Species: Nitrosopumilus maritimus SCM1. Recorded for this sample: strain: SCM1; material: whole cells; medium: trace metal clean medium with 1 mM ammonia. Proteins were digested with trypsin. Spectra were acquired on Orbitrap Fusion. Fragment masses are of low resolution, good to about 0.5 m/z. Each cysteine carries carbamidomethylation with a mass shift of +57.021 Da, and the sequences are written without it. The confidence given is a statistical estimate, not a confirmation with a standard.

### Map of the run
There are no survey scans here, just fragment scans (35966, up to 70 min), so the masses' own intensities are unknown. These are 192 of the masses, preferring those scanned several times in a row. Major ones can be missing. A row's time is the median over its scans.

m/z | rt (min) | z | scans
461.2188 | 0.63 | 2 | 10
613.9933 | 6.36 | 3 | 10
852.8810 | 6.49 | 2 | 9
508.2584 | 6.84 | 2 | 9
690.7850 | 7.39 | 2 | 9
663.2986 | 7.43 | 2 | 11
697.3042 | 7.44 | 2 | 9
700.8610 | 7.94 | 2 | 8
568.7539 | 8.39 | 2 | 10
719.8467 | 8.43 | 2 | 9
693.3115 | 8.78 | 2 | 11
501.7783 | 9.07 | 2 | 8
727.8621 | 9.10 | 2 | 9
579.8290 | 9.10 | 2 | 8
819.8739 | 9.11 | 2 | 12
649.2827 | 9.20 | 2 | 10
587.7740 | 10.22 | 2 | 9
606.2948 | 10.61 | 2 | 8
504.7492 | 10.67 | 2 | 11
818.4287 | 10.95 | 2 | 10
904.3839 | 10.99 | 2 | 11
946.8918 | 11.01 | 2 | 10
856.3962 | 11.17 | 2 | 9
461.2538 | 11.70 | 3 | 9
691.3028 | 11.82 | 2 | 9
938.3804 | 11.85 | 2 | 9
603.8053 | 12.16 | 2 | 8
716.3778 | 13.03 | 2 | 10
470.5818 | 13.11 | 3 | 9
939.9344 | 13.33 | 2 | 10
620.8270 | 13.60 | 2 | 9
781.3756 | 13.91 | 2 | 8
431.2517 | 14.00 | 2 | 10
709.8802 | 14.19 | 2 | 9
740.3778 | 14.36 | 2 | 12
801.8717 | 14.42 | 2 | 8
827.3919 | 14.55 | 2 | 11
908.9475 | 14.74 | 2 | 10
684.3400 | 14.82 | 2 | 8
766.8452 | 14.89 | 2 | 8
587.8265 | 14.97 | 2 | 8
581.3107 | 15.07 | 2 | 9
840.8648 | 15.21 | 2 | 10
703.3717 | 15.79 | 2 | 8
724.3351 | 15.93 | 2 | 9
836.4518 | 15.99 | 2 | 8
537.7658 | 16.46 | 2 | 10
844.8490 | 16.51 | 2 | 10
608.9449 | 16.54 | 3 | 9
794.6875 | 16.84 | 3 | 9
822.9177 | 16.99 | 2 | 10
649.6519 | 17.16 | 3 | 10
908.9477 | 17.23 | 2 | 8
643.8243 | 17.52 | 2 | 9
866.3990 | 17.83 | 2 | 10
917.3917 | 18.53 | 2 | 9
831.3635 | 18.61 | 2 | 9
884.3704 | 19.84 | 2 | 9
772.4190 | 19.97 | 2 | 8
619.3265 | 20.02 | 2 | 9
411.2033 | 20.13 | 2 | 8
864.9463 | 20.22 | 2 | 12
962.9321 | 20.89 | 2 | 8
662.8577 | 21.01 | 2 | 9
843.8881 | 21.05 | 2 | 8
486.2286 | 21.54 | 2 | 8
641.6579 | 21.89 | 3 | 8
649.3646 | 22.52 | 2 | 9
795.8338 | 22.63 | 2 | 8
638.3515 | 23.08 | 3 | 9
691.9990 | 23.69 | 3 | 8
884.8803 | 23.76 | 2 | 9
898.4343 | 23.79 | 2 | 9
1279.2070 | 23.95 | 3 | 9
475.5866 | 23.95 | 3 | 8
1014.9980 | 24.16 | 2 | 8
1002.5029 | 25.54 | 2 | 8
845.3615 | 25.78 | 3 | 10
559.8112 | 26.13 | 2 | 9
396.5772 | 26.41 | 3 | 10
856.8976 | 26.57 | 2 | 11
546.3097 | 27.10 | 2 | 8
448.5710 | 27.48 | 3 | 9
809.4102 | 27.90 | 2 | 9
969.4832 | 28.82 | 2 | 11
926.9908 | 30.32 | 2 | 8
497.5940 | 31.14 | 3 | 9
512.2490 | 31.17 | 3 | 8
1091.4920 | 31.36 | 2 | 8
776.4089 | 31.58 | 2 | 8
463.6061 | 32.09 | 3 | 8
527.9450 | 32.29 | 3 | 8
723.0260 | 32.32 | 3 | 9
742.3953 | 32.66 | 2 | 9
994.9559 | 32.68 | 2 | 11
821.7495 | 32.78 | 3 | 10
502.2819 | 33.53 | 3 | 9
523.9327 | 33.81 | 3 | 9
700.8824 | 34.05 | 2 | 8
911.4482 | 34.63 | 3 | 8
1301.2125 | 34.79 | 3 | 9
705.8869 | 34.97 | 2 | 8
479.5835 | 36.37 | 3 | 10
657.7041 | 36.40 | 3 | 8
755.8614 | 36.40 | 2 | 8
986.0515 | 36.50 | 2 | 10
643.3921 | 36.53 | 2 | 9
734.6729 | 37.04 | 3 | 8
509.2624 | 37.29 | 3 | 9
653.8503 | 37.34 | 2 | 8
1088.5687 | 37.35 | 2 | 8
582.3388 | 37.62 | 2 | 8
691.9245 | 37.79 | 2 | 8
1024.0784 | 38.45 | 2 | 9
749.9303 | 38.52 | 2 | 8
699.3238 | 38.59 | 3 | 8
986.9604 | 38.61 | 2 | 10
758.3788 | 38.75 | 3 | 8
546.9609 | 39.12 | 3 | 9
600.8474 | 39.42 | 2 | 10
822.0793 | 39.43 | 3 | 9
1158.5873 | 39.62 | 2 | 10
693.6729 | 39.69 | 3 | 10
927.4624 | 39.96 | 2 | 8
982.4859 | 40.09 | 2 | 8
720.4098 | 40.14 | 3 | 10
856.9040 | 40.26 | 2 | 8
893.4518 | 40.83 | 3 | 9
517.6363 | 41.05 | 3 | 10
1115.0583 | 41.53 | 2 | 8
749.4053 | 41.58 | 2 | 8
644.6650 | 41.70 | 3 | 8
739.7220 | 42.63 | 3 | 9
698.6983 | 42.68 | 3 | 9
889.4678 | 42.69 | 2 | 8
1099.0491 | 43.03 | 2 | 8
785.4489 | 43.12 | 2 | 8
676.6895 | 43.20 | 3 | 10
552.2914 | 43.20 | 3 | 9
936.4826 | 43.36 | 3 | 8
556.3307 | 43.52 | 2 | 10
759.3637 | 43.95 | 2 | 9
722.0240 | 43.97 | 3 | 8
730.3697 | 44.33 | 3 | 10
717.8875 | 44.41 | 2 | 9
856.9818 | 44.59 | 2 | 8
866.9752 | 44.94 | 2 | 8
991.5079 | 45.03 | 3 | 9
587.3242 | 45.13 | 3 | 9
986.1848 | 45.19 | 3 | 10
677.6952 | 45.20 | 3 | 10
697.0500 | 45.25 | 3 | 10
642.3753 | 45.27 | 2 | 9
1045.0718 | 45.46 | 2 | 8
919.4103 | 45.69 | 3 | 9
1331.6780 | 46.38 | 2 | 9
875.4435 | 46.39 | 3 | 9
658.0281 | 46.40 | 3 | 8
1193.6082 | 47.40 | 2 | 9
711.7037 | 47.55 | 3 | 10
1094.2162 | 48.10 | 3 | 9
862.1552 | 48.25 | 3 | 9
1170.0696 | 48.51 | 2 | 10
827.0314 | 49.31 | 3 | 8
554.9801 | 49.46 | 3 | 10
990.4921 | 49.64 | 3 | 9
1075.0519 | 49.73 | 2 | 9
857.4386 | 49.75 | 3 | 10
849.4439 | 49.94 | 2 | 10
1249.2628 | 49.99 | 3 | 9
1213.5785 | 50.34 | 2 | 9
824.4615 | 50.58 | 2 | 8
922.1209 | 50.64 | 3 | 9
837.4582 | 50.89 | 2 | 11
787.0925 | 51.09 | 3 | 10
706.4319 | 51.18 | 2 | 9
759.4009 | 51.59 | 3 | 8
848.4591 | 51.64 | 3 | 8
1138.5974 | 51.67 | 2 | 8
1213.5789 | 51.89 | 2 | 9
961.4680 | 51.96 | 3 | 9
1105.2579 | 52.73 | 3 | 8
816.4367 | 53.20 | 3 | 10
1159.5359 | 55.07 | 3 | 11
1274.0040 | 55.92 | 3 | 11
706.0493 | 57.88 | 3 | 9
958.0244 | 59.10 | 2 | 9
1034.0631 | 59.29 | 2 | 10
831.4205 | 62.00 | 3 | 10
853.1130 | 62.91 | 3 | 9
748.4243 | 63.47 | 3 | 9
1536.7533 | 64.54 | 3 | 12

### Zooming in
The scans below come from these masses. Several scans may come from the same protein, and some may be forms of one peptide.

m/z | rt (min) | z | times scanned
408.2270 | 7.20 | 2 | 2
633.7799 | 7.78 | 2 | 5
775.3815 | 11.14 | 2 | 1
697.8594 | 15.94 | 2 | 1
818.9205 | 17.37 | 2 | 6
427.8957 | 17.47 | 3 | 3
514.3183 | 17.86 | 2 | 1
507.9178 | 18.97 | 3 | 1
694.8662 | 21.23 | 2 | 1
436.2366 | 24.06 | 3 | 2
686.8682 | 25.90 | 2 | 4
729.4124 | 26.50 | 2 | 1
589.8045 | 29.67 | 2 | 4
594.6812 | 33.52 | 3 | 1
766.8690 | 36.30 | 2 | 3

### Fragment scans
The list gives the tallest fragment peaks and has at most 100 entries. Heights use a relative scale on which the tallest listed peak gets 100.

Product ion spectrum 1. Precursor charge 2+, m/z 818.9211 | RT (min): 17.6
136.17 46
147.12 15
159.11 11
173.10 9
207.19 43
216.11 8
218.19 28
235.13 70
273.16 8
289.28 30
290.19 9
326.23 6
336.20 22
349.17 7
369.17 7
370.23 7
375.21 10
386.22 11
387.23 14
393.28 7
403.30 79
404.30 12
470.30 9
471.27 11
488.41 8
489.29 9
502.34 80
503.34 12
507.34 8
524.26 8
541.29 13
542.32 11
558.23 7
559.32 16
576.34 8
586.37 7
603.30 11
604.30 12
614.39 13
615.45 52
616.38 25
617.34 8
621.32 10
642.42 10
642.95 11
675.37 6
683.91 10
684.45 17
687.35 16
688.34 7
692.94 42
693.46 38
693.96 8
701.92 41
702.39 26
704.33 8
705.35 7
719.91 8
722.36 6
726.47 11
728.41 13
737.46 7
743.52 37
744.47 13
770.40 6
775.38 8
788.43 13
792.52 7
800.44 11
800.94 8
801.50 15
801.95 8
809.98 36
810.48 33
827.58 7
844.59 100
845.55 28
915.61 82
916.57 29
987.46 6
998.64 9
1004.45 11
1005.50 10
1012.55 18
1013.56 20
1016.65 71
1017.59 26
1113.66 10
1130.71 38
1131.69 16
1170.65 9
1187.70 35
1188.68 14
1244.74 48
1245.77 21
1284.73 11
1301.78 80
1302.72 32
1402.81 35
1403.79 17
Best hit: YATGGGNTATQIVNAAK - firm, 99%
From: UspA domain protein (Nmar_1659, A9A1P0)
Fragment annotation: 147.12 is y1, 207.19 is a2, 218.19 is y2, 235.13 is b2, 289.28 is y3, 336.20 is b3, 375.21 is b4-H2O, 393.28 is b4, 403.30 is y4, 404.30 is y4+i, 489.29 is b6-H2O, 502.34 is y5, 503.34 is y5+i, 507.34 is b6, 603.30 is b7-H2O, 604.30 is b7-NH3, 615.45 is y6, 616.38 is y6+i, 621.32 is b7, 701.92 is y15(2+), 704.33 is b8-H2O, 722.36 is b8, 726.47 is y7-NH3, 737.46 is y16(2+), 743.52 is y7, 744.47 is y7+i, 775.38 is b9-H2O, 809.98 is parent-H2O(2+), 827.58 is y8-NH3, 844.59 is y8, 845.55 is y8+i, 915.61 is y9, 916.57 is y9+i, 998.64 is y10-H2O, 1004.45 is b11-H2O, 1016.65 is y10, 1017.59 is y10+i, 1113.66 is y11-NH3, 1130.71 is y11, 1131.69 is y11+i, 1170.65 is y12-NH3, 1187.70 is y12, 1188.68 is y12+i, 1244.74 is y13, 1245.77 is y13+i, 1284.73 is y14-NH3, 1301.78 is y14, 1302.72 is y14+i, 1402.81 is y15, 1403.79 is y15+i

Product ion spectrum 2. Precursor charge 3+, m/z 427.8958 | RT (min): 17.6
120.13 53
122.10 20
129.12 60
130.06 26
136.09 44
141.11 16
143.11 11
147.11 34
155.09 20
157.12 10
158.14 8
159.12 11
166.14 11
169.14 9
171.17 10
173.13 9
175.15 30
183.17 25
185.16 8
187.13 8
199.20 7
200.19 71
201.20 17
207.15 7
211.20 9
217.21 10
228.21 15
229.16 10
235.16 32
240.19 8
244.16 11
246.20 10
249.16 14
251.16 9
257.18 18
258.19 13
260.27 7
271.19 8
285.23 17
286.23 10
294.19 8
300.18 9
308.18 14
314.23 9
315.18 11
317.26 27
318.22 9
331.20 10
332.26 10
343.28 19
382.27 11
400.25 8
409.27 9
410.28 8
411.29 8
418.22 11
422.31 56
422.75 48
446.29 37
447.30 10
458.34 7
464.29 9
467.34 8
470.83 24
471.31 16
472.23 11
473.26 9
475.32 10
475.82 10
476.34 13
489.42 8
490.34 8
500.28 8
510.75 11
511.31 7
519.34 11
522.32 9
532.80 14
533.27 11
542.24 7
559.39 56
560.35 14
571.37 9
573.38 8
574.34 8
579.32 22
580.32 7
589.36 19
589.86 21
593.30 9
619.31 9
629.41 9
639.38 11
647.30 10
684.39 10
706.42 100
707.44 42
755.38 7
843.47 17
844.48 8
Best hit: NINPHFIEAAR - firm, 99%
From: Binding-protein-dependent transport systems inner membrane component (Nmar_1283, A9A1K0)
Fragment annotation: 120.13 is F immonium, 157.12 is y1-H2O, 175.15 is y1, 200.19 is a2, 211.20 is b2-NH3, 228.21 is b2, 246.20 is y2, 300.18 is y3-NH3, 314.23 is a3 or y8(3+), 317.26 is y3, 411.29 is a4, 446.29 is y4, 447.30 is y4+i, 470.83 is y8(2+), 559.39 is y5, 560.35 is y5+i, 706.42 is y6, 707.44 is y6+i, 843.47 is y7, 844.48 is y7+i

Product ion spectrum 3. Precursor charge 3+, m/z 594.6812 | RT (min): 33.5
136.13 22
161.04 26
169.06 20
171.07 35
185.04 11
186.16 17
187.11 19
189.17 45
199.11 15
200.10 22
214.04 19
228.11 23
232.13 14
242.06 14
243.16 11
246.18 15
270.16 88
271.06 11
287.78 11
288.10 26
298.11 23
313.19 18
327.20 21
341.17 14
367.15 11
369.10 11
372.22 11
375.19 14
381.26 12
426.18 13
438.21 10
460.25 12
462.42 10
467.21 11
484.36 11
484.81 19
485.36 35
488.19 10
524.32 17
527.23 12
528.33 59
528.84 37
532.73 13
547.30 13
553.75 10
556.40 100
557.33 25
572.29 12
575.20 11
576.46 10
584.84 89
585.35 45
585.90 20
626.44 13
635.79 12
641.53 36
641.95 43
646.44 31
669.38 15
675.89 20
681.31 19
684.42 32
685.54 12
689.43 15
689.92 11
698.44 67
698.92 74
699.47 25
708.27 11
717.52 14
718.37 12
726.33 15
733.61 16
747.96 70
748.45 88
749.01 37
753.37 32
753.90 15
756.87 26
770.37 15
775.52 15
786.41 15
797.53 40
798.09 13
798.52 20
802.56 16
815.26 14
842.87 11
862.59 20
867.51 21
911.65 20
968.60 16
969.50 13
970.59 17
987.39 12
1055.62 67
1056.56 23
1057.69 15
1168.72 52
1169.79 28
Best hit: STVVNILSGNLKPNLGR - firm, 99%
From: ABC transporter related (Nmar_0295, A9A407)
Fragment annotation: 171.07 is b2-H2O, 189.17 is b2, 232.13 is y2, 270.16 is b3-H2O, 288.10 is b3, 327.20 is y3-H2O, 528.33 is y10(2+), 556.40 is y5, 557.33 is y5+i, 584.84 is y11(2+), 641.53 is y12(2+), 684.42 is y6, 685.54 is y6+i, 698.44 is y13(2+), 747.96 is y14(2+), 797.53 is y7, 911.65 is y8, 968.60 is y9, 1055.62 is y10, 1056.56 is y10+i, 1168.72 is y11, 1169.79 is y11+i

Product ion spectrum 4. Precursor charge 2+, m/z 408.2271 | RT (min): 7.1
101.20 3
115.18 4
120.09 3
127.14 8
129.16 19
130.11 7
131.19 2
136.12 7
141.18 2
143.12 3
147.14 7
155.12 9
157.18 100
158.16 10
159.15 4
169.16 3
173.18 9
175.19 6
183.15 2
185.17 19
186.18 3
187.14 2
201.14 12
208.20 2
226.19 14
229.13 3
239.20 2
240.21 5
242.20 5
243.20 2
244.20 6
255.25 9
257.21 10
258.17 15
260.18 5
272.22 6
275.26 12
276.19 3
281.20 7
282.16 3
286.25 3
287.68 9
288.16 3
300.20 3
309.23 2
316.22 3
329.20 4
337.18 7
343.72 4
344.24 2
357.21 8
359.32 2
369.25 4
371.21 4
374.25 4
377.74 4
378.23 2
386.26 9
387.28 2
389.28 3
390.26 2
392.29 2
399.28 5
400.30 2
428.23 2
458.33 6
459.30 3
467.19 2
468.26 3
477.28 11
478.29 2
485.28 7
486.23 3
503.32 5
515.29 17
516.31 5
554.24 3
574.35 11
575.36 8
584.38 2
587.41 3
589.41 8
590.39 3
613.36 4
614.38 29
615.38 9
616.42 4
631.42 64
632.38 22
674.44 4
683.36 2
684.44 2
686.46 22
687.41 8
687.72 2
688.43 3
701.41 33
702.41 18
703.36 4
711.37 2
Best hit: AIGPAMQK - firm, 99%
From: UspA domain protein (Nmar_1659, A9A1P0)
Fragment annotation: 129.16 is y1-H2O, 147.14 is y1, 157.18 is a2, 185.17 is b2, 242.20 is b3, 257.21 is y2-H2O, 258.17 is y2-NH3, 275.26 is y2, 287.68 is y5(2+), 392.29 is b5-H2O, 477.28 is y4, 478.29 is y4+i, 574.35 is y5, 614.38 is y6-NH3, 615.38 is y6-NH3+i, 631.42 is y6, 632.38 is y6+i

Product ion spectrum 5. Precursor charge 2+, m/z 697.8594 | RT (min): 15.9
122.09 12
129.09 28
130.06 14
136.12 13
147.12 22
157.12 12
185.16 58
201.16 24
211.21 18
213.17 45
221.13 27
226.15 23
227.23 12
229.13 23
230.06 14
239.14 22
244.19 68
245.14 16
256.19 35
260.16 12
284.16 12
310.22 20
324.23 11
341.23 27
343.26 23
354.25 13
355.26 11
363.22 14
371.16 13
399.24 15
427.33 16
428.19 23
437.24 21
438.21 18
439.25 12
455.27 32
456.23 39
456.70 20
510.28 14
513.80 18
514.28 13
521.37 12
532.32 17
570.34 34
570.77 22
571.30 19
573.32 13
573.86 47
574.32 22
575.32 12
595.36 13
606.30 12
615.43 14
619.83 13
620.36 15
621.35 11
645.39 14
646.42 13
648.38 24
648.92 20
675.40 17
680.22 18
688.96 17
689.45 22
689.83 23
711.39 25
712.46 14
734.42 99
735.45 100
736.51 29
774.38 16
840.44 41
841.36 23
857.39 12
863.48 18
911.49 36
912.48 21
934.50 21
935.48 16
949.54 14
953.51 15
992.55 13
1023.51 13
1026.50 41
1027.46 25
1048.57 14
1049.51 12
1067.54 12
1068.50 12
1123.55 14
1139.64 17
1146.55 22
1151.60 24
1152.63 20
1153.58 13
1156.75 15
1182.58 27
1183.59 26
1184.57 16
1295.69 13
Best hit: VGVLDHELCQPK - firm, 99%
From: ABC transporter related (Nmar_0295, A9A407)
Fragment annotation: 129.09 is a2 or y1-H2O, 147.12 is y1, 157.12 is b2, 226.15 is y2-H2O, 244.19 is y2, 256.19 is b3, 341.23 is a4, 354.25 is y3-H2O, 456.23 is y7(2+), 513.80 is y8(2+), 532.32 is y4, 570.34 is y9(2+), 619.83 is y10(2+), 645.39 is y5, 648.38 is y11(2+), 688.96 is parent-H2O(2+), 774.38 is y6, 863.48 is b8, 911.49 is y7, 912.48 is y7+i, 1023.51 is b9, 1026.50 is y8, 1027.46 is y8+i, 1139.64 is y9, 1151.60 is b10, 1152.63 is b10+i, 1295.69 is y11

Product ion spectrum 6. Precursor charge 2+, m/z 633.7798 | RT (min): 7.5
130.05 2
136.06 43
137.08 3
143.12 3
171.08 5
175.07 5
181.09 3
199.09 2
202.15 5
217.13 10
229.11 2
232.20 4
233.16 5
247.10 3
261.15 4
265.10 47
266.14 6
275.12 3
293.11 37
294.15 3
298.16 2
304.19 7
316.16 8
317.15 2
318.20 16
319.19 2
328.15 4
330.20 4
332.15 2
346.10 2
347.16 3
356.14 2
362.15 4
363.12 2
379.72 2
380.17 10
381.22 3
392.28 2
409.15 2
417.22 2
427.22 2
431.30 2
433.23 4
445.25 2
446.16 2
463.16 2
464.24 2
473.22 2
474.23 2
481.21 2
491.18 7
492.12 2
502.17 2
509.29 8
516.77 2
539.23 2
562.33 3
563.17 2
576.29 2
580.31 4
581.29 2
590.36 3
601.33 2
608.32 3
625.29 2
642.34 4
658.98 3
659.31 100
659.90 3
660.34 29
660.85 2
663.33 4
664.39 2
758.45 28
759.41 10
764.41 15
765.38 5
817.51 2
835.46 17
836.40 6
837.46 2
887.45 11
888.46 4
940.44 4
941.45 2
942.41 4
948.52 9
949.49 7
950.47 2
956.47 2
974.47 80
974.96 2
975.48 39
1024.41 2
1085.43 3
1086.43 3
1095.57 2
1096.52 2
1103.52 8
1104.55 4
Best hit: YESEVPEEER - firm, 99%
From: Uncharacterized protein (Nmar_0046, A9A537)
Fragment annotation: 175.07 is y1, 265.10 is a2, 275.12 is b2-H2O, 293.11 is b2, 304.19 is y2, 330.20 is y5(2+), 362.15 is b3-H2O, 379.72 is y6(2+), 380.17 is b3, 381.22 is b3+i, 433.23 is y3, 491.18 is b4-H2O, 492.12 is b4-H2O+i, 509.29 is b4, 562.33 is y4, 580.31 is a5, 590.36 is b5-H2O, 608.32 is b5, 642.34 is y5-NH3, 659.31 is y5, 758.45 is y6, 759.41 is y6+i, 887.45 is y7, 888.46 is y7+i, 956.47 is y8-H2O, 974.47 is y8, 1085.43 is y9-H2O, 1103.52 is y9, 1104.55 is y9+i

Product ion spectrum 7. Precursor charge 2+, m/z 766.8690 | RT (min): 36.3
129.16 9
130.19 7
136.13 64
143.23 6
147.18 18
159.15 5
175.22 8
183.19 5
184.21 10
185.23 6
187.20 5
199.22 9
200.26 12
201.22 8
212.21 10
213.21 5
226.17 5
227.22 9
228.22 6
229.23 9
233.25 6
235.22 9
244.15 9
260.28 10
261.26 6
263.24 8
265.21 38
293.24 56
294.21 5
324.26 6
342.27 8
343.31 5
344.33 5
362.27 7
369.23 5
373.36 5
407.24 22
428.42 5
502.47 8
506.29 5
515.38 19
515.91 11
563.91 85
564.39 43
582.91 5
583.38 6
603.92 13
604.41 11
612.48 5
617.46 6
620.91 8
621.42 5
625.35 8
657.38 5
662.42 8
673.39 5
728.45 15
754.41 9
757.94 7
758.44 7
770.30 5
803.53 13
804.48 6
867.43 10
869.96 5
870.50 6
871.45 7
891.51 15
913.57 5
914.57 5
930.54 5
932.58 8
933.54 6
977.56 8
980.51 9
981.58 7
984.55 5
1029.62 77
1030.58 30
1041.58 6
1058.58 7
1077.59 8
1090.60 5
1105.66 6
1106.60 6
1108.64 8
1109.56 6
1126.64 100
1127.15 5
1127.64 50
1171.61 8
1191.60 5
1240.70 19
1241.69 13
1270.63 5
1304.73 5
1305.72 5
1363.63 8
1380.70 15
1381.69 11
Best hit: YENPPEWDEILK - firm, 99%
From: ABC transporter related (Nmar_0295, A9A407)
Fragment annotation: 129.16 is y1-H2O, 147.18 is y1, 159.15 is W immonium, 260.28 is y2, 265.21 is a2, 293.24 is b2, 373.36 is y3, 407.24 is b3, 502.47 is y4, 515.38 is y8(2+), 563.91 is y9(2+), 583.38 is b5-H2O, 617.46 is y5, 620.91 is y10(2+), 757.94 is parent-H2O(2+), 803.53 is y6, 804.48 is y6+i, 932.58 is y7, 933.54 is y7+i, 1029.62 is y8, 1030.58 is y8+i, 1108.64 is y9-H2O, 1126.64 is y9, 1240.70 is y10, 1241.69 is y10+i

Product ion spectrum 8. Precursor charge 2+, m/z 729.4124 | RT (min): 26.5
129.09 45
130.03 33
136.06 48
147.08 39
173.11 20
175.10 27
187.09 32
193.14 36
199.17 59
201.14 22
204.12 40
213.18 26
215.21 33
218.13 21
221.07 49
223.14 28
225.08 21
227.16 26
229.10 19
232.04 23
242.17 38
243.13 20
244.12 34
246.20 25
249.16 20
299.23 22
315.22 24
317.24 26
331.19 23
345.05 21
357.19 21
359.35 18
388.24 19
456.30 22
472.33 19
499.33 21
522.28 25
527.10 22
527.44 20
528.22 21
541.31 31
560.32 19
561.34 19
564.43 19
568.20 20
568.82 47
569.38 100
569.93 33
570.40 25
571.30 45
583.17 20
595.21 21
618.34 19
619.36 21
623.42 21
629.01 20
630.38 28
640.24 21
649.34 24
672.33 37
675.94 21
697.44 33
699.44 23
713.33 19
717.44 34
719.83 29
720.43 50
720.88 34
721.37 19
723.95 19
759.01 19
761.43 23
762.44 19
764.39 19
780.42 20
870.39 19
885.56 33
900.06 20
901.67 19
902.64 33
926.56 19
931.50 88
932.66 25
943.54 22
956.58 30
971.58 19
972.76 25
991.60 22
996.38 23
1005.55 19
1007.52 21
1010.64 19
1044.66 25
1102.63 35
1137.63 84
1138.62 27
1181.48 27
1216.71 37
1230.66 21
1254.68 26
Best hit: KGEVLGIMGANALGK - firm, 99%
From: ABC transporter related (Nmar_0295, A9A407)
Fragment annotation: 129.09 is y1-H2O, 147.08 is y1, 204.12 is y2, 299.23 is y3-H2O, 315.22 is b3, 317.24 is y3, 388.24 is y4, 499.33 is a5, 527.44 is b5, 571.30 is b12(2+), 630.38 is y7, 697.44 is b7, 720.43 is parent-H2O(2+), 761.43 is y8, 885.56 is b9, 931.50 is y10, 932.66 is y10+i, 956.58 is b10, 1044.66 is y11, 1254.68 is b13

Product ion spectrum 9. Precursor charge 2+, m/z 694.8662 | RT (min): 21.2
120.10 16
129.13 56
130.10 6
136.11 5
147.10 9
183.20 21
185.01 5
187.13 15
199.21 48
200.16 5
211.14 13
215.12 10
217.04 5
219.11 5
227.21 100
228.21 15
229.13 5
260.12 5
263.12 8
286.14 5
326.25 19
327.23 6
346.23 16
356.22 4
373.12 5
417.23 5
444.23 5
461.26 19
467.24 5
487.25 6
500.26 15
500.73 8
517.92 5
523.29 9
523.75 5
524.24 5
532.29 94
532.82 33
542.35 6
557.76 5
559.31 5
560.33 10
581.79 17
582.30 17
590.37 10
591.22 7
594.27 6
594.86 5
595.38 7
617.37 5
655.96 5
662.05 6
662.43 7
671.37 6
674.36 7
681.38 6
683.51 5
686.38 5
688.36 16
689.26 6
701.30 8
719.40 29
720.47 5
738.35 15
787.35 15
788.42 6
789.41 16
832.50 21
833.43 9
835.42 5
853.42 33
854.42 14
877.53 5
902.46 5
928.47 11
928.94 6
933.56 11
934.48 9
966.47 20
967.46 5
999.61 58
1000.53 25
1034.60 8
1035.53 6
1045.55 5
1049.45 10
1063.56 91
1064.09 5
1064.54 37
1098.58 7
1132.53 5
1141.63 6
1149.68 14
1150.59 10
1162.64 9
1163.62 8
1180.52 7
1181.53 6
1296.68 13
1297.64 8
Best hit: ILVPLDGSANSM(+15.99)R - firm, 99%
From: UspA domain protein (Nmar_1659, A9A1P0)
Fragment annotation: 199.21 is a2, 227.21 is b2, 326.25 is b3, 523.29 is y4, 532.29 is y10(2+), 581.79 is y11(2+), 594.27 is y5, 681.38 is y6, 738.35 is y7, 835.42 is y8-H2O, 853.42 is y8, 854.42 is y8+i, 966.47 is y9, 967.46 is y9+i, 1045.55 is y10-H2O, 1063.56 is y10, 1162.64 is y11, 1163.62 is y11+i

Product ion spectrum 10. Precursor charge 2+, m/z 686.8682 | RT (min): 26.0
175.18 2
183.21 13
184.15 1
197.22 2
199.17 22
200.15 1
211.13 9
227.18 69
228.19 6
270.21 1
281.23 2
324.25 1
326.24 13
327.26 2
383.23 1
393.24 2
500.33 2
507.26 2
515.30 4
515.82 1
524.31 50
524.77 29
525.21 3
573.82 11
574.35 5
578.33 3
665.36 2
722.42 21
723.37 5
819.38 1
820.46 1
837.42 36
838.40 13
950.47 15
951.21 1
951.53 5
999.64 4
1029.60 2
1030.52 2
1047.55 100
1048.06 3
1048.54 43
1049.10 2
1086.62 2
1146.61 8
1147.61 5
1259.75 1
Compared with scan 9, the neutral mass is about 16.00 Da lighter. The peaks in common include that scan's b2 and b3. Moved by the same mass: scan 9's y4 to 507.26, y5 to 578.33, y6 to 665.36, y7 to 722.42, y8 to 837.42.
Best hit: ILVPLDGSANSMR - firm, 99%
From: UspA domain protein (Nmar_1659, A9A1P0)
Fragment annotation: 175.18 is y1, 199.17 is a2, 227.18 is b2, 326.24 is b3, 393.24 is y3, 507.26 is y4, 515.30 is y10-H2O(2+), 524.31 is y10(2+), 573.82 is y11(2+), 578.33 is y5, 665.36 is y6, 722.42 is y7, 723.37 is y7+i, 819.38 is y8-H2O, 837.42 is y8, 838.40 is y8+i, 950.47 is y9, 1030.52 is y10-NH3, 1047.55 is y10, 1146.61 is y11, 1147.61 is y11+i

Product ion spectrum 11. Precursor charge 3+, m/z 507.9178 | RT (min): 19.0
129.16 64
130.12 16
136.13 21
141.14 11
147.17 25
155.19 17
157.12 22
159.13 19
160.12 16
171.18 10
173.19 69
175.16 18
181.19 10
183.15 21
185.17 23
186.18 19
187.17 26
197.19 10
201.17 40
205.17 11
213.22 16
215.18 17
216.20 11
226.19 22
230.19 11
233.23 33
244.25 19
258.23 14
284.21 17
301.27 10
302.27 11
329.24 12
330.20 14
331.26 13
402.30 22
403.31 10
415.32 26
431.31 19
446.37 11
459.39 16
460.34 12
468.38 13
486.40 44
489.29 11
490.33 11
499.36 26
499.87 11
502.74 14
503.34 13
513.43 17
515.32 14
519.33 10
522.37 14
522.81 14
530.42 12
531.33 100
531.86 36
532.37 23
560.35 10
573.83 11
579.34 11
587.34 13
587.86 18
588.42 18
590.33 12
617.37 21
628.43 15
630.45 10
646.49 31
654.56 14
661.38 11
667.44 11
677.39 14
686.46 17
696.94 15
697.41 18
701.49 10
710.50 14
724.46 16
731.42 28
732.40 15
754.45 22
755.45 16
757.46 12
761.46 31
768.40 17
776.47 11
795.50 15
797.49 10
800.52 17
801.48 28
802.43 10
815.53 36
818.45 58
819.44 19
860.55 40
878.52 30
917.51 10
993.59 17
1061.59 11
Best hit: EAFLGSVSNSVM(+15.99)HK - firm, 99%
From: UspA domain protein (Nmar_1659, A9A1P0)
Fragment annotation: 129.16 is y1-H2O, 147.17 is y1, 173.19 is a2, 183.15 is b2-H2O, 201.17 is b2, 284.21 is y2, 431.31 is y3, 459.39 is y8(2+), 530.42 is y4, 531.33 is y10(2+), 587.86 is y11(2+), 617.37 is y5, 661.38 is y12(2+), 696.94 is y13(2+), 731.42 is y6, 732.40 is y6+i, 818.45 is y7, 819.44 is y7+i, 917.51 is y8, 1061.59 is y10

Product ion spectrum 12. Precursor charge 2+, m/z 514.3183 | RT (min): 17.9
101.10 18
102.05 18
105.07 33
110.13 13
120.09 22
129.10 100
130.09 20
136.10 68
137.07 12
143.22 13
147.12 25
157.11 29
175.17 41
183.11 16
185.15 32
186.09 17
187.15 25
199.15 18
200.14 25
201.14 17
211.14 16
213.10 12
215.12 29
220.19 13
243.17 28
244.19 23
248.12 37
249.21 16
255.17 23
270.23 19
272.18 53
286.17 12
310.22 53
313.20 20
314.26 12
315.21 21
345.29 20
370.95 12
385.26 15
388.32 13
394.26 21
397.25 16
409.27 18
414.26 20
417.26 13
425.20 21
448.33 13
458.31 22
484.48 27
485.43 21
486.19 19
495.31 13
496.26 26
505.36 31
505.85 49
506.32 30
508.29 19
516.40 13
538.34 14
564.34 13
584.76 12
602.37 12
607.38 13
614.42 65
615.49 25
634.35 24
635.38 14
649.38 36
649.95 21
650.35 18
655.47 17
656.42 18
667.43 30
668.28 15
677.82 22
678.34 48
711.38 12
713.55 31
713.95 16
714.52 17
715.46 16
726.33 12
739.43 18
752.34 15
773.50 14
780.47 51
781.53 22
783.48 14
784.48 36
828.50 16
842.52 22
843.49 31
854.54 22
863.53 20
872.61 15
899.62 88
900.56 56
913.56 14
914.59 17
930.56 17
Best hit: KGEVVGLLGR - firm, 99%
From: ABC transporter related (Nmar_0295, A9A407)
Fragment annotation: 101.10 is a1, 157.11 is y1-H2O, 175.17 is y1, 315.21 is b3, 345.29 is y3, 397.25 is b4-NH3, 414.26 is b4, 458.31 is y4, 495.31 is b5-H2O, 505.36 is parent-H2O(2+), 614.42 is y6, 615.49 is y6+i, 713.55 is y7, 842.52 is y8, 899.62 is y9, 900.56 is y9+i

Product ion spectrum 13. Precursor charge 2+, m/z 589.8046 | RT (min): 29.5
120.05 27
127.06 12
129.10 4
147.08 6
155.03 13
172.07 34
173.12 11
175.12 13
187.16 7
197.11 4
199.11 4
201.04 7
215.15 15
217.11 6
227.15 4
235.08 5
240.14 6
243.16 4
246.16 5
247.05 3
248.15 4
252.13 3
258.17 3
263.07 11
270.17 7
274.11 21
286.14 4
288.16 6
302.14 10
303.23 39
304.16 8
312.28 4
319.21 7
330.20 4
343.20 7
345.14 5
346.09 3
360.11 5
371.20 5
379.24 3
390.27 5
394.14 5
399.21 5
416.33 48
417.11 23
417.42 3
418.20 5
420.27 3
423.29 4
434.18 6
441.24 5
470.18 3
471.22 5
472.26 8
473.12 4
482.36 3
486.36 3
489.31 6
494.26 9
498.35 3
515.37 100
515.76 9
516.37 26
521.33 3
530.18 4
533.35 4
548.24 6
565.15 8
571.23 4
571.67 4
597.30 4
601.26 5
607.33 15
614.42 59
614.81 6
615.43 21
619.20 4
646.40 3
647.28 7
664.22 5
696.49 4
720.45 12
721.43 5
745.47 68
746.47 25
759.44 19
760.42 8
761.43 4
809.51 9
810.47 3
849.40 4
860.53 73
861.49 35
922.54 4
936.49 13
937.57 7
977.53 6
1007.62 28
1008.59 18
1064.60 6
Best hit: GNFDMVVIGAR - firm, 99%
From: UspA domain protein (Nmar_1659, A9A1P0)
Fragment annotation: 120.05 is F immonium, 155.03 is b2-NH3, 172.07 is b2, 175.12 is y1, 246.16 is y2, 286.14 is y3-NH3, 302.14 is b3-NH3, 303.23 is y3, 319.21 is b3, 416.33 is y4, 434.18 is b4, 498.35 is y5-NH3, 515.37 is y5, 548.24 is b5-NH3, 565.15 is b5, 614.42 is y6, 646.40 is b6-H2O, 647.28 is b6-NH3, 664.22 is b6, 745.47 is y7, 746.47 is y7+i, 860.53 is y8, 861.49 is y8+i, 1007.62 is y9, 1008.59 is y9+i

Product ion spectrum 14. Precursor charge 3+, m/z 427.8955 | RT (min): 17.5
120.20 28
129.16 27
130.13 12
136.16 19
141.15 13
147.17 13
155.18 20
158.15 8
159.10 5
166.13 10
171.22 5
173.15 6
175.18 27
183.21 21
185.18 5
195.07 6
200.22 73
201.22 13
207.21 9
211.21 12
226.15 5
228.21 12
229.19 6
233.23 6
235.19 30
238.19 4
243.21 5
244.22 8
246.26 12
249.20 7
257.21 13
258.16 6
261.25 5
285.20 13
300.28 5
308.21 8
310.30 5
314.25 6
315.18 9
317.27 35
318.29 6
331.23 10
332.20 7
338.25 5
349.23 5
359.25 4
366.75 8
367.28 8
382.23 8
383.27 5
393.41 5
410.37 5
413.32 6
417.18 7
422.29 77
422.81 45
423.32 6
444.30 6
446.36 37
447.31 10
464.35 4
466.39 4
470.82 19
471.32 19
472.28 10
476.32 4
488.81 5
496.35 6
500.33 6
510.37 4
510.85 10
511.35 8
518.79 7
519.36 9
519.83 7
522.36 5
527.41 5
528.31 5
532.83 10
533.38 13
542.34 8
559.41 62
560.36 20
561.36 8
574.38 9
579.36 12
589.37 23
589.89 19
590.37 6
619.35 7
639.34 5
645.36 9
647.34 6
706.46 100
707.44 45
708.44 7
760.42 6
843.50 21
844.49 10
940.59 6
The same precursor as scan 2 and at about the same time. Shared peaks include that scan's y1, y2, y3, y4, y5, y6, y7 and y8(2+).
Best hit: NINPHFIEAAR - firm, 99%
From: Binding-protein-dependent transport systems inner membrane component (Nmar_1283, A9A1K0)
Fragment annotation: 120.20 is F immonium, 158.15 is y1-NH3, 175.18 is y1, 200.22 is a2, 211.21 is b2-NH3, 228.21 is b2, 246.26 is y2, 317.27 is y3, 446.36 is y4, 447.31 is y4+i, 470.82 is y8(2+), 559.41 is y5, 560.36 is y5+i, 706.46 is y6, 707.44 is y6+i, 843.50 is y7, 844.49 is y7+i, 940.59 is y8

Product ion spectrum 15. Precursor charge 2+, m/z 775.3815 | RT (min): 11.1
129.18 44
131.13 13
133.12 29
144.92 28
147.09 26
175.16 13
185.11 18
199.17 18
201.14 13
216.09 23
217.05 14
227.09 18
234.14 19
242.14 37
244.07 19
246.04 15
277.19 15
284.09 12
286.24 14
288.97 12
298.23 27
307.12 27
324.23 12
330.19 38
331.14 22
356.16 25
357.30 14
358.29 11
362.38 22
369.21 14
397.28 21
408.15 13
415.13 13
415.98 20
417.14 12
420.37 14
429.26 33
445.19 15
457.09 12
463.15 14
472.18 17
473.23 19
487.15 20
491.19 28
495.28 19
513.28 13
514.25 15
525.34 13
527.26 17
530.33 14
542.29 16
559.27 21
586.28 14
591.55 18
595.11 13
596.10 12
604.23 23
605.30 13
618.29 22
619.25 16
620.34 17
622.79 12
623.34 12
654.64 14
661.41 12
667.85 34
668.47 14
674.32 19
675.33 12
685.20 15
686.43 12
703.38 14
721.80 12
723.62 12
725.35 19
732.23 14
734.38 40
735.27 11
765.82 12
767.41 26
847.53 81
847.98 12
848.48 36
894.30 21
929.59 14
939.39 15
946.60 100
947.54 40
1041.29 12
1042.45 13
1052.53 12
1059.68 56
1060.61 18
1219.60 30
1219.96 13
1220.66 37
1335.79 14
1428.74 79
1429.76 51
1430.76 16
Best hit: SGADCIVLNEESKK - firm, 99%
From: ABC transporter related (Nmar_0295, A9A407)
Fragment annotation: 129.18 is y1-H2O, 144.92 is b2, 147.09 is y1, 216.09 is b3, 362.38 is y3, 463.15 is a5, 473.23 is b5-H2O or y4-H2O, 491.19 is b5 or y4, 530.33 is y9(2+), 586.28 is b6-H2O, 604.23 is b6, 620.34 is y5, 667.85 is y11(2+), 703.38 is b7 or y12(2+), 734.38 is y6, 735.27 is y6+i, 847.53 is y7, 946.60 is y8, 947.54 is y8+i, 1059.68 is y9, 1060.61 is y9+i, 1219.60 is y10

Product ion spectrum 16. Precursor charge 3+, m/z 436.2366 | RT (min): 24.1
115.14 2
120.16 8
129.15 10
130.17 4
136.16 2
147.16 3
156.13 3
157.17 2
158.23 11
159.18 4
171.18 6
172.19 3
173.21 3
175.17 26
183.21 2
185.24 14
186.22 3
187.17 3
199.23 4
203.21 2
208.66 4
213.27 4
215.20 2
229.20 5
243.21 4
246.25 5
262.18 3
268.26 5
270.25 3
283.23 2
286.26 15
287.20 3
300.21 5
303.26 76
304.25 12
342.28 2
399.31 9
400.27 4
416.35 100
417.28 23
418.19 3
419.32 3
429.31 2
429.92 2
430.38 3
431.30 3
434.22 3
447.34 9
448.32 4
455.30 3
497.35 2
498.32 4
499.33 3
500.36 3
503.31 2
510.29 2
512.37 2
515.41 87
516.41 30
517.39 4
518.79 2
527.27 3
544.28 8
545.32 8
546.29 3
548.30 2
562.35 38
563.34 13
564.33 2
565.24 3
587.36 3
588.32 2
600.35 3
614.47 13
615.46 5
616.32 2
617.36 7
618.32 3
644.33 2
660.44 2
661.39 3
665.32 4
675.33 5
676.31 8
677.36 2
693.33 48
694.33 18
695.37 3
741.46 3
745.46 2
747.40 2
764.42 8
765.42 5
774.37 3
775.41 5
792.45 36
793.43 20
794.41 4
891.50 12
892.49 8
Compared with scan 13, the neutral mass is about 128.09 Da heavier. The peaks in common include that scan's y1, y2, y3, y4, y5, y6 and y7. Moved by the same mass: scan 13's b2 to 300.21 (b3 here), b3 to 447.34 (b4 here), b4 to 562.35 (b5 here), b5 to 693.33 (b6 here), b6 to 792.45 (b7 here).
Best hit: KGNFDMVVIGAR - firm, 99%
From: UspA domain protein (Nmar_1659, A9A1P0)
Fragment annotation: 120.16 is F immonium, 158.23 is a2, 175.17 is y1, 246.25 is y2, 286.26 is y3-NH3, 300.21 is b3, 303.26 is y3, 399.31 is y4-NH3, 416.35 is y4, 417.28 is y4+i, 429.31 is b4-H2O, 447.34 is b4, 448.32 is b4+i, 515.41 is y5, 516.41 is y5+i, 544.28 is b5-H2O, 562.35 is b5, 563.34 is b5+i, 614.47 is y6, 615.46 is y6+i, 693.33 is b6, 694.33 is b6+i, 745.46 is y7, 792.45 is b7, 793.43 is b7+i, 891.50 is b8, 892.49 is b8+i

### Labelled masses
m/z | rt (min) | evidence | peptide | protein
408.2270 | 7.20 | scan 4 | AIGPAMQK | UspA domain protein (A9A1P0)
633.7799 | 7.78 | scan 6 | YESEVPEEER | Uncharacterized protein (A9A537)
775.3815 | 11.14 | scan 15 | SGADCIVLNEESKK | ABC transporter related (A9A407)
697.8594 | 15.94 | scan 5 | VGVLDHELCQPK | ABC transporter related (A9A407)
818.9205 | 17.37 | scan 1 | YATGGGNTATQIVNAAK | UspA domain protein (A9A1P0)
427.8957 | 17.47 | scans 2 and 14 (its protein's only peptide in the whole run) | NINPHFIEAAR | Binding-protein-dependent transport systems inner membrane component (A9A1K0) (rests on one peptide)
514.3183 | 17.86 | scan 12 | KGEVVGLLGR | ABC transporter related (A9A407)
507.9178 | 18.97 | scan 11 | EAFLGSVSNSVM(+15.99)HK | UspA domain protein (A9A1P0)
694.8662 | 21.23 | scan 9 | ILVPLDGSANSM(+15.99)R | UspA domain protein (A9A1P0)
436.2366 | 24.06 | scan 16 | KGNFDMVVIGAR | UspA domain protein (A9A1P0)
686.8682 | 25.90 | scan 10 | ILVPLDGSANSMR | UspA domain protein (A9A1P0)
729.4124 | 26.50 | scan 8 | KGEVLGIMGANALGK | ABC transporter related (A9A407)
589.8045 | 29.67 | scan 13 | GNFDMVVIGAR | UspA domain protein (A9A1P0)
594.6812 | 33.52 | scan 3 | STVVNILSGNLKPNLGR | ABC transporter related (A9A407)
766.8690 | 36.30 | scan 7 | YENPPEWDEILK | ABC transporter related (A9A407)

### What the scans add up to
- Scans 1, 4, 9, 10, 11, 13 and 16: 6 peptides of UspA domain protein (Nmar_1659, A9A1P0). These scans cover residues 7-19, 66-73, 83-111 and 118-131 of its 140 residues.
- Scans 3, 5, 7, 8, 12 and 15: 6 peptides of ABC transporter related (Nmar_0295, A9A407). These scans cover residues 5-16, 31-44, 99-108, 114-142 and 368-382 of its 595 residues.